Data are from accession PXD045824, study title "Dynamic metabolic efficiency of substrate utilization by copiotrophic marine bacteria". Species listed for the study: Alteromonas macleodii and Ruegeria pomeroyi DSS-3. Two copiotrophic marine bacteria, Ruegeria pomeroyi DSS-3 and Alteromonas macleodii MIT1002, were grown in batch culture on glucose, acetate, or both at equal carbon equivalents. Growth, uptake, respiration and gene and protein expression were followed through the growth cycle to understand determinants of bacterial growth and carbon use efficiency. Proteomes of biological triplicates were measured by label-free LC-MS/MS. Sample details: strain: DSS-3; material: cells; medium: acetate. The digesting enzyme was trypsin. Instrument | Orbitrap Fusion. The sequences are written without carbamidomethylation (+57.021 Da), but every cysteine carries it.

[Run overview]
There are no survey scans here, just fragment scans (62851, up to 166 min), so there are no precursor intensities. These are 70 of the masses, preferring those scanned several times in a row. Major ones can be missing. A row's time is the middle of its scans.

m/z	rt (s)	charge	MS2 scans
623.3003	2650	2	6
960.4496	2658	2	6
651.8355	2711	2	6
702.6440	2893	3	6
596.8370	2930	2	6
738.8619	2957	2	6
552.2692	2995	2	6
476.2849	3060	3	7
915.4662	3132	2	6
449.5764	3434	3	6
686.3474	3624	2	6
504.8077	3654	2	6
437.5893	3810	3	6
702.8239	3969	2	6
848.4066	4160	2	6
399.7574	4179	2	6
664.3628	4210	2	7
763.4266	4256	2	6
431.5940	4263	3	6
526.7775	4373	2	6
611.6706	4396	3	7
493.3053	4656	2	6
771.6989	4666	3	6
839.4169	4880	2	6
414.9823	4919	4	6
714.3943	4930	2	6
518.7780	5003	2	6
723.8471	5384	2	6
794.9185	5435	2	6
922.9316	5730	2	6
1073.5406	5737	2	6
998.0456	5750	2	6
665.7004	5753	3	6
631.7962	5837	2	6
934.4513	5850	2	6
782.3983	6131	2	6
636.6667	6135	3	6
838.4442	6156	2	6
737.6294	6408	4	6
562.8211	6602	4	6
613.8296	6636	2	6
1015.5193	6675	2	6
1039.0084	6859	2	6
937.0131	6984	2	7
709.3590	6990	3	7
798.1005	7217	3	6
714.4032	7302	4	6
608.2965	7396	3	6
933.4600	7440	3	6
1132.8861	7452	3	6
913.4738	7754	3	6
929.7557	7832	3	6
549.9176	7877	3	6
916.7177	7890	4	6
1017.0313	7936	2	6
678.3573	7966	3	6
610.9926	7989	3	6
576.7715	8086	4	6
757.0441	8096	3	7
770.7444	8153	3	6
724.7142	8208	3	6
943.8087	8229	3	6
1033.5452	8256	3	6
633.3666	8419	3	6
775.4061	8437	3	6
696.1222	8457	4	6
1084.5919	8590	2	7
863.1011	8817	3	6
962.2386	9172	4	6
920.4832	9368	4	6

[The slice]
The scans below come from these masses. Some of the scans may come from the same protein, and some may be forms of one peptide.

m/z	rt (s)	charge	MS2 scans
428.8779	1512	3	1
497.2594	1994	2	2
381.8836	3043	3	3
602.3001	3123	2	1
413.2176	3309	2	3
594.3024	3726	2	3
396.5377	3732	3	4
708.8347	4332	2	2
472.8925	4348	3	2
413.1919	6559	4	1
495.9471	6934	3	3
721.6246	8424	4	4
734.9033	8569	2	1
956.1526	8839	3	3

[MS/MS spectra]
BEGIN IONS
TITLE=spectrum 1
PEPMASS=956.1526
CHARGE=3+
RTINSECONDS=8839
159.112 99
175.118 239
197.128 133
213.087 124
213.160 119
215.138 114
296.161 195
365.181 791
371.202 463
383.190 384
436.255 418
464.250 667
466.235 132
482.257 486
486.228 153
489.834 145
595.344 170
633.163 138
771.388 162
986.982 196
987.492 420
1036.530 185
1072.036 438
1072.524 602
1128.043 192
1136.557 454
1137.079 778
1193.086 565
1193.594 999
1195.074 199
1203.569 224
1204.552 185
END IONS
Match: [Gln->pyro-Glu]-QLASVLEAVSLAERDVPDYLEVDHSK
Estimated confidence: good, 90%
Also possible: nothing close
Protein: Small ribosomal subunit protein uS4 (rpsD, Q5LNM2)
Annotation: 371.202 [y_3], 486.228 [y_4], 986.982 [y_17^2], 1036.530 [y_18^2], 1072.036 [y_19^2], 1136.557 [y_20^2], 1193.086 [y_21^2], 296.161 [b_3], 383.190 [b_4], 482.257 [b_5], 595.344 [b_6], 1128.043 [y_20-NH3^2], 365.181 [b_4-H2O], 464.250 [b_5-H2O], 197.128 [a_2], 213.087 [int(PD)], 213.160 [int(VL)], 987.492 [y_17^2+i], 1193.594 [y_21^2+i]

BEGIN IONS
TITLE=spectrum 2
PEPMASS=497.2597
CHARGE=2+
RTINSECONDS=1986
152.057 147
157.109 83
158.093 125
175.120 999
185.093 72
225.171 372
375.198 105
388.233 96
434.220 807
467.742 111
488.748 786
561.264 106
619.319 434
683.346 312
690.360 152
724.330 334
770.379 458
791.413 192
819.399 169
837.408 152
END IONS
Match: RIYGEAER
Estimated confidence: firm, 99%
Also possible: nothing close
Protein: Small ribosomal subunit protein uS4 (rpsD, Q5LNM2)
Annotation: 175.120 [y_1], 375.198 [y_3], 561.264 [y_5], 724.330 [y_6], 837.408 [y_7], 619.319 [b_5], 690.360 [b_6], 819.399 [b_7], 157.109 [y_1-H2O], 158.093 [y_1-NH3], 488.748 [precursor-NH3^2]

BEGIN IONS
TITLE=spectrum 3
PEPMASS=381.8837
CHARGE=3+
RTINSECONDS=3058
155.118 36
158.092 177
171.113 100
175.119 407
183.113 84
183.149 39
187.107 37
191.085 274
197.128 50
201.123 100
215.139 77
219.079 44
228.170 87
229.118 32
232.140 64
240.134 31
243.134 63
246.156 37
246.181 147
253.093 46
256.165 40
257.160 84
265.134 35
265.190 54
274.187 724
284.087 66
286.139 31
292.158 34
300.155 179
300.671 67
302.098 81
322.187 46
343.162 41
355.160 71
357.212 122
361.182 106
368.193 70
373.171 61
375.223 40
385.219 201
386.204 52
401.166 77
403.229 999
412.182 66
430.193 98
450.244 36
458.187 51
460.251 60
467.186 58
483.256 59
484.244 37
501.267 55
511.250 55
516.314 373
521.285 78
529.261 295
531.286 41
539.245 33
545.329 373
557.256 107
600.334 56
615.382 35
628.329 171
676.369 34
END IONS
Match: VKEGDVIEVR
Estimated confidence: firm, 99%
Also possible: nothing close
Protein: Small ribosomal subunit protein uS4 (rpsD, Q5LNM2)
Annotation: 175.119 [y_1], 274.187 [y_2], 403.229 [y_3], 516.314 [y_4], 615.382 [y_5], 228.170 [b_2], 357.212 [b_3], 529.261 [b_5], 265.134 [b_5^2], 628.329 [b_6], 158.092 [y_1-NH3], 257.160 [y_2-NH3], 385.219 [y_3-H2O], 386.204 [y_3-NH3], 511.250 [b_5-H2O], 501.267 [a_5], 600.334 [a_6], 201.123 [int(EV-CO)], 215.139 [int(IE-CO)], 229.118 [int(EV)], 243.134 [int(IE)], 284.087 [int(EGD-H2O)], 302.098 [int(EGD)], 401.166 [int(EGDV)], 430.193 [int(KEGD)]

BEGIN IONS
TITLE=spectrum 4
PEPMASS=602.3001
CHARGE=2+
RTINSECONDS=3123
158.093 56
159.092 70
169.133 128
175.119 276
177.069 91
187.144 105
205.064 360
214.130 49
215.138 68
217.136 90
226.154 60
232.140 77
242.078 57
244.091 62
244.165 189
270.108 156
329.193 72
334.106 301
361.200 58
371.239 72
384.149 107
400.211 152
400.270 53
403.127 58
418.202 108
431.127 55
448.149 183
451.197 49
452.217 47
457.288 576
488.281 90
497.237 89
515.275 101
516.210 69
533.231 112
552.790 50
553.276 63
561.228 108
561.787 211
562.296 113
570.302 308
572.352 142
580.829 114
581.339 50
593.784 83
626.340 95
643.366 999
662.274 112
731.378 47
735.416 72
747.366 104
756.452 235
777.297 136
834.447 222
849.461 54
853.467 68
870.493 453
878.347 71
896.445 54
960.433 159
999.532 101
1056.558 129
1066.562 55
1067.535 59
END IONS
Match: M[Oxidation]GENIWGRPK
Estimated confidence: firm, 99%
Also possible: nothing close
Protein: Small ribosomal subunit protein uS4 (rpsD, Q5LNM2)
Annotation: 244.165 [y_2], 400.270 [y_3], 457.288 [y_4], 643.366 [y_5], 756.452 [y_6], 870.493 [y_7], 999.532 [y_8], 1056.558 [y_9], 205.064 [b_2], 334.106 [b_3], 448.149 [b_4], 561.228 [b_5], 960.433 [b_8], 226.154 [y_2-H2O], 626.340 [y_5-NH3], 853.467 [y_7-NH3], 270.108 [b_3-CH4SO], 384.149 [b_4-CH4SO], 431.127 [b_4-NH3], 497.237 [b_5-CH4SO], 177.069 [a_2], 570.302 [precursor-CH4SO^2], 593.784 [precursor-NH3^2], 214.130 [int(GR)], 244.091 [int(EN)], 400.211 [int(WGR)], 159.092 [imm. W]

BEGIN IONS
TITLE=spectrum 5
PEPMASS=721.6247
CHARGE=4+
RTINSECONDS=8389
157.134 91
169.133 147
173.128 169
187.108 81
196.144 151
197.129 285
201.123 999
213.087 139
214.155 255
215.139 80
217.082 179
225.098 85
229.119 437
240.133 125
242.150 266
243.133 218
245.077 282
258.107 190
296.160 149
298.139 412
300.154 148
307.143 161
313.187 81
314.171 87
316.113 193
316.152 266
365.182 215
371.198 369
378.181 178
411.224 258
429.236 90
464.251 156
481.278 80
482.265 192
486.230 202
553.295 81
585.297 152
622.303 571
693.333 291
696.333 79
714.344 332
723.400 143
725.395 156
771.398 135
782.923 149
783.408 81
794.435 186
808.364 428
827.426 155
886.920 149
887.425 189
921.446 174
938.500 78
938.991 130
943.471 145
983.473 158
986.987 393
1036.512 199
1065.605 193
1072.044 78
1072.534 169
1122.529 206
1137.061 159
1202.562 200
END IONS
Against scan 1, the neutral mass is about 17.03 Da heavier. Recurring here: scan 1's y_3, y_4, y_17^2, y_18^2 and y_19^2. Shifted by that mass: scan 1's b_3 to 313.187.
Match: QLASVLEAVSLAERDVPDYLEVDHSK
Estimated confidence: firm, 99%
Also possible: nothing close
Protein: Small ribosomal subunit protein uS4 (rpsD, Q5LNM2)
Annotation: 371.198 [y_3], 486.230 [y_4], 585.297 [y_5], 714.344 [y_6], 827.426 [y_7], 1202.562 [y_10], 886.920 [y_15^2], 943.471 [y_16^2], 986.987 [y_17^2], 1036.512 [y_18^2], 1072.044 [y_19^2], 242.150 [b_2], 313.187 [b_3], 696.333 [y_6-H2O], 296.160 [b_3-NH3], 481.278 [b_5-H2O], 482.265 [b_5-NH3], 723.400 [b_7-H2O], 794.435 [b_8-H2O], 725.395 [b_14-H2O^2], 782.923 [b_15-H2O^2], 783.408 [b_15-NH3^2], 938.500 [b_18-H2O^2], 938.991 [b_18-NH3^2], 214.155 [a_2], 300.154 [int(EAV)], 314.171 [int(LEA)], 887.425 [y_15^2+i]
Probable co-eluting peptide: DLSILDAALQNSLDAPFACK, charge 3, m/z 721.36; its peaks: 229.119 [b_2], 307.143 [y_2], 316.152 [b_3], 378.181 [y_3], 429.236 [b_4], 622.303 [y_5], 808.364 [y_7], 921.446 [y_8], 1122.529 [y_10]

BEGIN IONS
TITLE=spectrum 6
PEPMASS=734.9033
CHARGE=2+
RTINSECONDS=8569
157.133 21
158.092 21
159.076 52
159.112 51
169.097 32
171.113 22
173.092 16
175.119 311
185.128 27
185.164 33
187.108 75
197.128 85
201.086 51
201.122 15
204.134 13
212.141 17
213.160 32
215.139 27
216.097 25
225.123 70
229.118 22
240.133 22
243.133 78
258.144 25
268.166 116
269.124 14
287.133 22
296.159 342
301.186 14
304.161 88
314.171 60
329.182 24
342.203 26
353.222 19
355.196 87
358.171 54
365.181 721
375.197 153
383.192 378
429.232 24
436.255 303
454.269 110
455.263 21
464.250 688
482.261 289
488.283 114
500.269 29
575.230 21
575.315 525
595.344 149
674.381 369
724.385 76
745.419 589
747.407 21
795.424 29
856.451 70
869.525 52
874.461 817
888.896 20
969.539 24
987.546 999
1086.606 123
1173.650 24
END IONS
Relative to scan 1, this peptide measures about 1397.64 Da lighter. The peaks in common include scan 1's b_3, b_4, b_5 and b_6.
Match: [Gln->pyro-Glu]-QLASVLEAVSLAER
Estimated confidence: firm, 99%
Also possible: nothing close
Protein: Small ribosomal subunit protein uS4 (rpsD, Q5LNM2)
Annotation: 175.119 [y_1], 304.161 [y_2], 375.197 [y_3], 488.283 [y_4], 575.315 [y_5], 674.381 [y_6], 745.419 [y_7], 874.461 [y_8], 987.546 [y_9], 1086.606 [y_10], 1173.650 [y_11], 225.123 [b_2], 296.159 [b_3], 383.192 [b_4], 482.261 [b_5], 595.344 [b_6], 724.385 [b_7], 795.424 [b_8], 158.092 [y_1-NH3], 287.133 [y_2-NH3], 358.171 [y_3-NH3], 856.451 [y_8-H2O], 969.539 [y_9-H2O], 365.181 [b_4-H2O], 464.250 [b_5-H2O], 197.128 [a_2], 268.166 [a_3], 355.196 [a_4], 157.133 [int(LA-CO)], 159.076 [int(AS)], 159.112 [int(SV-CO)], 169.097 [int(SV-H2O)], 171.113 [int(AV)], 173.092 [int(EA-CO)], 185.128 [int(LA)], 185.164 [int(VL-CO)], 187.108 [int(SV)], 201.086 [int(EA)], 201.122 [int(SL)], 213.160 [int(VL)], 215.139 [int(LE-CO)], 240.133 [int(ASV-H2O)], 243.133 [int(LE)], 258.144 [int(ASV)], 314.171 [int(LEA)], 342.203 [int(VLE)], 429.232 [int(SVLE)]

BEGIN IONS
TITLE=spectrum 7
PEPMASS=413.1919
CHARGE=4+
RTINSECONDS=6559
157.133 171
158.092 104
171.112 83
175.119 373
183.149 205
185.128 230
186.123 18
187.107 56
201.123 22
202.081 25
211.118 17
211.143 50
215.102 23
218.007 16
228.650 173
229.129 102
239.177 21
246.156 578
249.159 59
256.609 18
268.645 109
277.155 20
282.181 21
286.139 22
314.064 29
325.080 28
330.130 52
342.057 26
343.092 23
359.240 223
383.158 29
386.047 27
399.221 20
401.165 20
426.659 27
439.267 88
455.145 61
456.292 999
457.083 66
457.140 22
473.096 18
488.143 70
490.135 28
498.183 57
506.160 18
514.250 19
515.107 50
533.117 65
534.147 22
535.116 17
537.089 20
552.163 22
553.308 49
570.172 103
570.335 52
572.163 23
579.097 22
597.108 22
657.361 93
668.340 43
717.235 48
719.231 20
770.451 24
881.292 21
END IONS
Match: not identified

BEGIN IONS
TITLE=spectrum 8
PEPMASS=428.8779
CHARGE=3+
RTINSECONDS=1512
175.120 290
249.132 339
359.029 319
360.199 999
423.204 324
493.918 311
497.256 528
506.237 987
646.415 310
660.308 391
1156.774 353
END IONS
Match: REYGPGQHGQR
Estimated confidence: firm, 99%
Also possible: nothing close
Protein: Small ribosomal subunit protein uS4 (rpsD, Q5LNM2)
Annotation: 175.120 [y_1], 360.199 [y_3], 497.256 [y_4], 249.132 [y_4^2], 506.237 [b_4], 660.308 [b_6], 423.204 [precursor-NH3^3]

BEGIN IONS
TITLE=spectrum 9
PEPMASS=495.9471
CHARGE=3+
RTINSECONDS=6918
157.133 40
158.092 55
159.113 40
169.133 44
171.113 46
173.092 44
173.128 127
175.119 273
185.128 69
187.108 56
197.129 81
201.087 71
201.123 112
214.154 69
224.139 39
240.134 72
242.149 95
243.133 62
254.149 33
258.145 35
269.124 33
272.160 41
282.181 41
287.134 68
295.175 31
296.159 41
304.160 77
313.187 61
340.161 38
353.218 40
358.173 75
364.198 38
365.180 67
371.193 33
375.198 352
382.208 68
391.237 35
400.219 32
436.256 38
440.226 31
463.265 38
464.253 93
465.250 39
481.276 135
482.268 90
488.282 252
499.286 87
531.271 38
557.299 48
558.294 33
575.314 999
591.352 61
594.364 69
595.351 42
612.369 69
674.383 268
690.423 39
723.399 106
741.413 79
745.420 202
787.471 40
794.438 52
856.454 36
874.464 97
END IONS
Relative to scan 6, this peptide measures about 17.03 Da heavier. Shared peaks include scan 6's y_1, y_2, y_3, y_4, y_5, y_6, y_7 and y_8. Moved by the same mass: scan 6's b_2 to 242.149, b_3 to 313.187, b_4 to 400.219, b_5 to 499.286, b_6 to 612.369.
Match: QLASVLEAVSLAER
Estimated confidence: firm, 99%
Also possible: nothing close
Protein: Small ribosomal subunit protein uS4 (rpsD, Q5LNM2)
Annotation: 175.119 [y_1], 304.160 [y_2], 375.198 [y_3], 488.282 [y_4], 575.314 [y_5], 674.383 [y_6], 745.420 [y_7], 874.464 [y_8], 242.149 [b_2], 313.187 [b_3], 400.219 [b_4], 499.286 [b_5], 612.369 [b_6], 741.413 [b_7], 158.092 [y_1-NH3], 287.134 [y_2-NH3], 358.173 [y_3-NH3], 557.299 [y_5-H2O], 856.454 [y_8-H2O], 224.139 [b_2-H2O], 295.175 [b_3-H2O], 296.159 [b_3-NH3], 382.208 [b_4-H2O], 481.276 [b_5-H2O], 594.364 [b_6-H2O], 723.399 [b_7-H2O], 794.438 [b_8-H2O], 214.154 [a_2], 159.113 [int(SV-CO)], 171.113 [int(AV)], 173.092 [int(EA-CO)], 173.128 [int(SL-CO)], 187.108 [int(SV)], 201.087 [int(EA)], 201.123 [int(SL)], 240.134 [int(ASV-H2O)], 243.133 [int(LE)], 254.149 [int(LAS-H2O)], 258.145 [int(ASV)], 272.160 [int(LAS)]
Probable co-eluting peptide: LAADLDTPVSLMLK, charge 3, m/z 496.28; its peaks: 185.128 [b_2], 371.193 [b_4], 391.237 [y_3], 591.352 [y_5], 690.423 [y_6], 787.471 [y_7]

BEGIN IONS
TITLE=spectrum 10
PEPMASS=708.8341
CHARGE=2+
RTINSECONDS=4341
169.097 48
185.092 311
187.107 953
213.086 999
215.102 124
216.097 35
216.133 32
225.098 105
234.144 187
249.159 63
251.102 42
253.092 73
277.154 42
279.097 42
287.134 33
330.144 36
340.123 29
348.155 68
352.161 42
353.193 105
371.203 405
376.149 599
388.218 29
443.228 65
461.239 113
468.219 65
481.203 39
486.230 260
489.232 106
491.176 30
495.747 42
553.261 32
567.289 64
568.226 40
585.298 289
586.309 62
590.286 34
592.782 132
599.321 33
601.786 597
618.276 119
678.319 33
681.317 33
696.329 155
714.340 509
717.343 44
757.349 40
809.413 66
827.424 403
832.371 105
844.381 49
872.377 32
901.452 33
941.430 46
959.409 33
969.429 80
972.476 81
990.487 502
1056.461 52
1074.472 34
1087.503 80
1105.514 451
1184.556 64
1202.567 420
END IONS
Compared with scan 5, the neutral mass is about 1466.82 Da lighter. Recurring here: scan 5's y_3, y_4, y_5, y_6, y_7 and y_10.
Match: DVPDYLEVDHSK
Estimated confidence: firm, 99%
Also possible: nothing close
Protein: Small ribosomal subunit protein uS4 (rpsD, Q5LNM2)
Annotation: 234.144 [y_2], 371.203 [y_3], 486.230 [y_4], 585.298 [y_5], 714.340 [y_6], 827.424 [y_7], 990.487 [y_8], 495.747 [y_8^2], 1105.514 [y_9], 553.261 [y_9^2], 1202.567 [y_10], 601.786 [y_10^2], 215.102 [b_2], 832.371 [b_7], 216.133 [y_2-H2O], 353.193 [y_3-H2O], 468.219 [y_4-H2O], 567.289 [y_5-H2O], 696.329 [y_6-H2O], 809.413 [y_7-H2O], 972.476 [y_8-H2O], 1087.503 [y_9-H2O], 1184.556 [y_10-H2O], 592.782 [y_10-H2O^2], 187.107 [a_2], 185.092 [int(PD-CO)], 213.086 [int(PD)], 225.098 [int(HS)], 249.159 [int(YL-CO)], 251.102 [int(DY-CO)], 253.092 [int(DH)], 277.154 [int(YL)], 279.097 [int(DY)], 340.123 [int(DHS)], 352.161 [int(VDH)], 376.149 [int(PDY)], 481.203 [int(EVDH)], 489.232 [int(PDYL)], 618.276 [int(PDYLE)], 717.343 [int(PDYLEV)]

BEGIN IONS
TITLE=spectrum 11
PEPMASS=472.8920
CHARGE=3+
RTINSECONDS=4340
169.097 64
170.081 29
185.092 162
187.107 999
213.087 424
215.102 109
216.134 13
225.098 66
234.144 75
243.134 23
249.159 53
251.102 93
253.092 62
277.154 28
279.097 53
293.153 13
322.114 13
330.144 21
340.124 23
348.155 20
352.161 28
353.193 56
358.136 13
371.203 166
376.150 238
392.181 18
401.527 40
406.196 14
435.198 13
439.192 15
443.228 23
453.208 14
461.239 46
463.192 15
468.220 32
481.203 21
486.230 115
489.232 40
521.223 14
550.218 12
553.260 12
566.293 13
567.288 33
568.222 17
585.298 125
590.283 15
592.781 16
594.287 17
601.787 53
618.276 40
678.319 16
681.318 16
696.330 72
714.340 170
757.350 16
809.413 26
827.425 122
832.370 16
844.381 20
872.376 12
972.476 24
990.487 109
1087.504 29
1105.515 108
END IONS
The same neutral mass as scan 10, in a different charge state and at about the same time. Recurring here: that scan's y_4, y_5, y_6, y_7, y_8, y_9, y_9^2 and y_10^2.
Match: DVPDYLEVDHSK
Estimated confidence: firm, 99%
Also possible: nothing close
Protein: Small ribosomal subunit protein uS4 (rpsD, Q5LNM2)
Annotation: 234.144 [y_2], 371.203 [y_3], 486.230 [y_4], 585.298 [y_5], 293.153 [y_5^2], 714.340 [y_6], 827.425 [y_7], 990.487 [y_8], 1105.515 [y_9], 553.260 [y_9^2], 601.787 [y_10^2], 401.527 [y_10^3], 215.102 [b_2], 832.370 [b_7], 216.134 [y_2-H2O], 353.193 [y_3-H2O], 468.220 [y_4-H2O], 567.288 [y_5-H2O], 696.330 [y_6-H2O], 809.413 [y_7-H2O], 972.476 [y_8-H2O], 1087.504 [y_9-H2O], 592.781 [y_10-H2O^2], 187.107 [a_2], 185.092 [int(PD-CO)], 213.087 [int(PD)], 225.098 [int(HS)], 243.134 [int(LE)], 249.159 [int(YL-CO)], 251.102 [int(DY-CO)], 253.092 [int(DH)], 277.154 [int(YL)], 279.097 [int(DY)], 322.114 [int(DHS-H2O)], 340.124 [int(DHS)], 352.161 [int(VDH)], 376.150 [int(PDY)], 392.181 [int(DYL)], 406.196 [int(YLE)], 439.192 [int(VDHS)], 481.203 [int(EVDH)], 489.232 [int(PDYL)], 521.223 [int(DYLE)], 618.276 [int(PDYLE)]

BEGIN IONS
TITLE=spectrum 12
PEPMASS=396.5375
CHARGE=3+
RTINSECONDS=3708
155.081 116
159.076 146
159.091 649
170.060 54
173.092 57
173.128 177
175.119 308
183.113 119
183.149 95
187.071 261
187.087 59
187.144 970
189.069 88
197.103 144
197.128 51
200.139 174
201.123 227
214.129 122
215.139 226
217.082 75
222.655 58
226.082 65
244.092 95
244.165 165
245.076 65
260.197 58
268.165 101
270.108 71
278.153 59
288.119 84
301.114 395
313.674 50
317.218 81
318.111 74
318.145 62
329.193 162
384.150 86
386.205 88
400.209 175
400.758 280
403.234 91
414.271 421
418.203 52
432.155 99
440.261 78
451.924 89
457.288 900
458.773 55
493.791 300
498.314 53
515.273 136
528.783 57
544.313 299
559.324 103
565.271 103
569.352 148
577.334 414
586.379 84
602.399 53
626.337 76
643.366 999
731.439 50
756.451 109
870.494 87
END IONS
Relative to scan 4, this peptide measures about 15.99 Da lighter. Shared peaks include scan 4's y_2, y_4, y_5, y_6 and y_7. Moved by the same mass: scan 4's b_2 to 189.069, b_3 to 318.111, b_4 to 432.155.
Match: MGENIWGRPK
Estimated confidence: firm, 99%
Also possible: nothing close
Protein: Small ribosomal subunit protein uS4 (rpsD, Q5LNM2)
Annotation: 244.165 [y_2], 457.288 [y_4], 643.366 [y_5], 756.451 [y_6], 870.494 [y_7], 528.783 [y_9^2], 189.069 [b_2], 318.111 [b_3], 432.155 [b_4], 440.261 [y_4-NH3], 626.337 [y_5-NH3], 313.674 [y_5-NH3^2], 301.114 [int(GEN)], 400.209 [int(WGR)], 159.091 [imm. W]

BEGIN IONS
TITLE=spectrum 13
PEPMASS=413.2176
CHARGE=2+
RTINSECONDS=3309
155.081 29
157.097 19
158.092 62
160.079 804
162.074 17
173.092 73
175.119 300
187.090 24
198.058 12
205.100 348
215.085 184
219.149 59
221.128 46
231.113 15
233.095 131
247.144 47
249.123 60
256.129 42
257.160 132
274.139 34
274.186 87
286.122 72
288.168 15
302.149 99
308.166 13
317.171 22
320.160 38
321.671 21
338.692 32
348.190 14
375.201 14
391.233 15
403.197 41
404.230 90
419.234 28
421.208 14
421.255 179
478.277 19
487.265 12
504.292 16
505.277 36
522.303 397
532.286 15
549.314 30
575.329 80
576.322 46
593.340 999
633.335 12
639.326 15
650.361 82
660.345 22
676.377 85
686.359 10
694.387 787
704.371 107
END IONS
Match: MTATFVR
Estimated confidence: firm, 99%
Also possible: nothing close
Protein: Small ribosomal subunit protein uS4 (rpsD, Q5LNM2)
Annotation: 175.119 [y_1], 274.186 [y_2], 421.255 [y_3], 522.303 [y_4], 593.340 [y_5], 694.387 [y_6], 233.095 [b_2], 158.092 [y_1-NH3], 257.160 [y_2-NH3], 404.230 [y_3-NH3], 504.292 [y_4-H2O], 505.277 [y_4-NH3], 575.329 [y_5-H2O], 288.168 [y_5-H2O^2], 676.377 [y_6-H2O], 338.692 [y_6-H2O^2], 215.085 [b_2-H2O], 286.122 [b_3-H2O], 205.100 [a_2], 155.081 [int(TA-H2O)], 173.092 [int(TA)], 219.149 [int(FV-CO)], 221.128 [int(TF-CO)], 231.113 [int(TF-H2O)], 247.144 [int(FV)], 249.123 [int(TF)], 256.129 [int(TAT-H2O)], 274.139 [int(TAT)], 302.149 [int(ATF-H2O)], 320.160 [int(ATF)], 348.190 [int(TFV)], 421.208 [int(TATF)]

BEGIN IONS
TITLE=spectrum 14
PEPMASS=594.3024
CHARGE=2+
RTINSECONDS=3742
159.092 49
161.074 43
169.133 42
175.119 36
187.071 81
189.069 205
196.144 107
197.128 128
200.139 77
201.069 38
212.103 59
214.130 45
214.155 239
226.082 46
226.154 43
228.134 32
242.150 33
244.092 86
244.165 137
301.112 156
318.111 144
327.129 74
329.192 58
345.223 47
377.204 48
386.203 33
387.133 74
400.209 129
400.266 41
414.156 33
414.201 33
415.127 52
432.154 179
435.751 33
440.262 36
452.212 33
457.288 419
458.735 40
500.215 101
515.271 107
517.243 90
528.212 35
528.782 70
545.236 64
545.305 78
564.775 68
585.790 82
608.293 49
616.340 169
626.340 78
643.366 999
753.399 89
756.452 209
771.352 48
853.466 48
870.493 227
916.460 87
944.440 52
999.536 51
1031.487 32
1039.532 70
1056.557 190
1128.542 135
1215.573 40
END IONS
Same neutral mass as scan 12, at another charge. Recurring here: that scan's b_3, b_4, y_2, y_4, y_5, y_6, y_7 and y_9^2.
Match: MGENIWGRPK
Estimated confidence: firm, 99%
Also possible: nothing close
Protein: Small ribosomal subunit protein uS4 (rpsD, Q5LNM2)
Annotation: 244.165 [y_2], 400.266 [y_3], 457.288 [y_4], 643.366 [y_5], 756.452 [y_6], 870.493 [y_7], 435.751 [y_7^2], 999.536 [y_8], 1056.557 [y_9], 528.782 [y_9^2], 189.069 [b_2], 318.111 [b_3], 432.154 [b_4], 545.236 [b_5], 944.440 [b_8], 226.154 [y_2-H2O], 440.262 [y_4-NH3], 626.340 [y_5-NH3], 853.466 [y_7-NH3], 1039.532 [y_9-NH3], 415.127 [b_4-NH3], 528.212 [b_5-NH3], 161.074 [a_2], 517.243 [a_5], 585.790 [precursor-NH3^2], 187.071 [int(GE)], 200.139 [int(NI-CO)], 214.130 [int(GR)], 226.082 [int(EN-H2O)], 228.134 [int(NI)], 244.092 [int(EN)], 301.112 [int(GEN)], 400.209 [int(WGR)], 414.201 [int(GENI)], 159.092 [imm. W]

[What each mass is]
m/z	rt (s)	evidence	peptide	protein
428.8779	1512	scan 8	REYGPGQHGQR	rpsD
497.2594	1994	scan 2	RIYGEAER	rpsD
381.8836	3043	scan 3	VKEGDVIEVR	rpsD
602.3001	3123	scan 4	M[Oxidation]GENIWGRPK	rpsD
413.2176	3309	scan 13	MTATFVR	rpsD
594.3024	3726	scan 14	MGENIWGRPK	rpsD
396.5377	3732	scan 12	MGENIWGRPK	rpsD
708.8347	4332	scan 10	DVPDYLEVDHSK	rpsD
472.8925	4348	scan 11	DVPDYLEVDHSK	rpsD
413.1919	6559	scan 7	unlabelled	-
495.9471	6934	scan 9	QLASVLEAVSLAER	rpsD
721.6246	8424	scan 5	QLASVLEAVSLAERDVPDYLEVDHSK	rpsD
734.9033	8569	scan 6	[Gln->pyro-Glu]-QLASVLEAVSLAER	rpsD
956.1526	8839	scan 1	[Gln->pyro-Glu]-QLASVLEAVSLAERDVPDYLEVDHSK	rpsD

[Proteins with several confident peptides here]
- Scans 1, 2, 3, 4, 5, 6, 8, 9, 10, 11, 12, 13 and 14: 8 peptides of Small ribosomal subunit protein uS4 (rpsD, Q5LNM2). These scans cover residues 15-24, 30-40, 72-79, 135-144 and 149-181 of its 206 residues.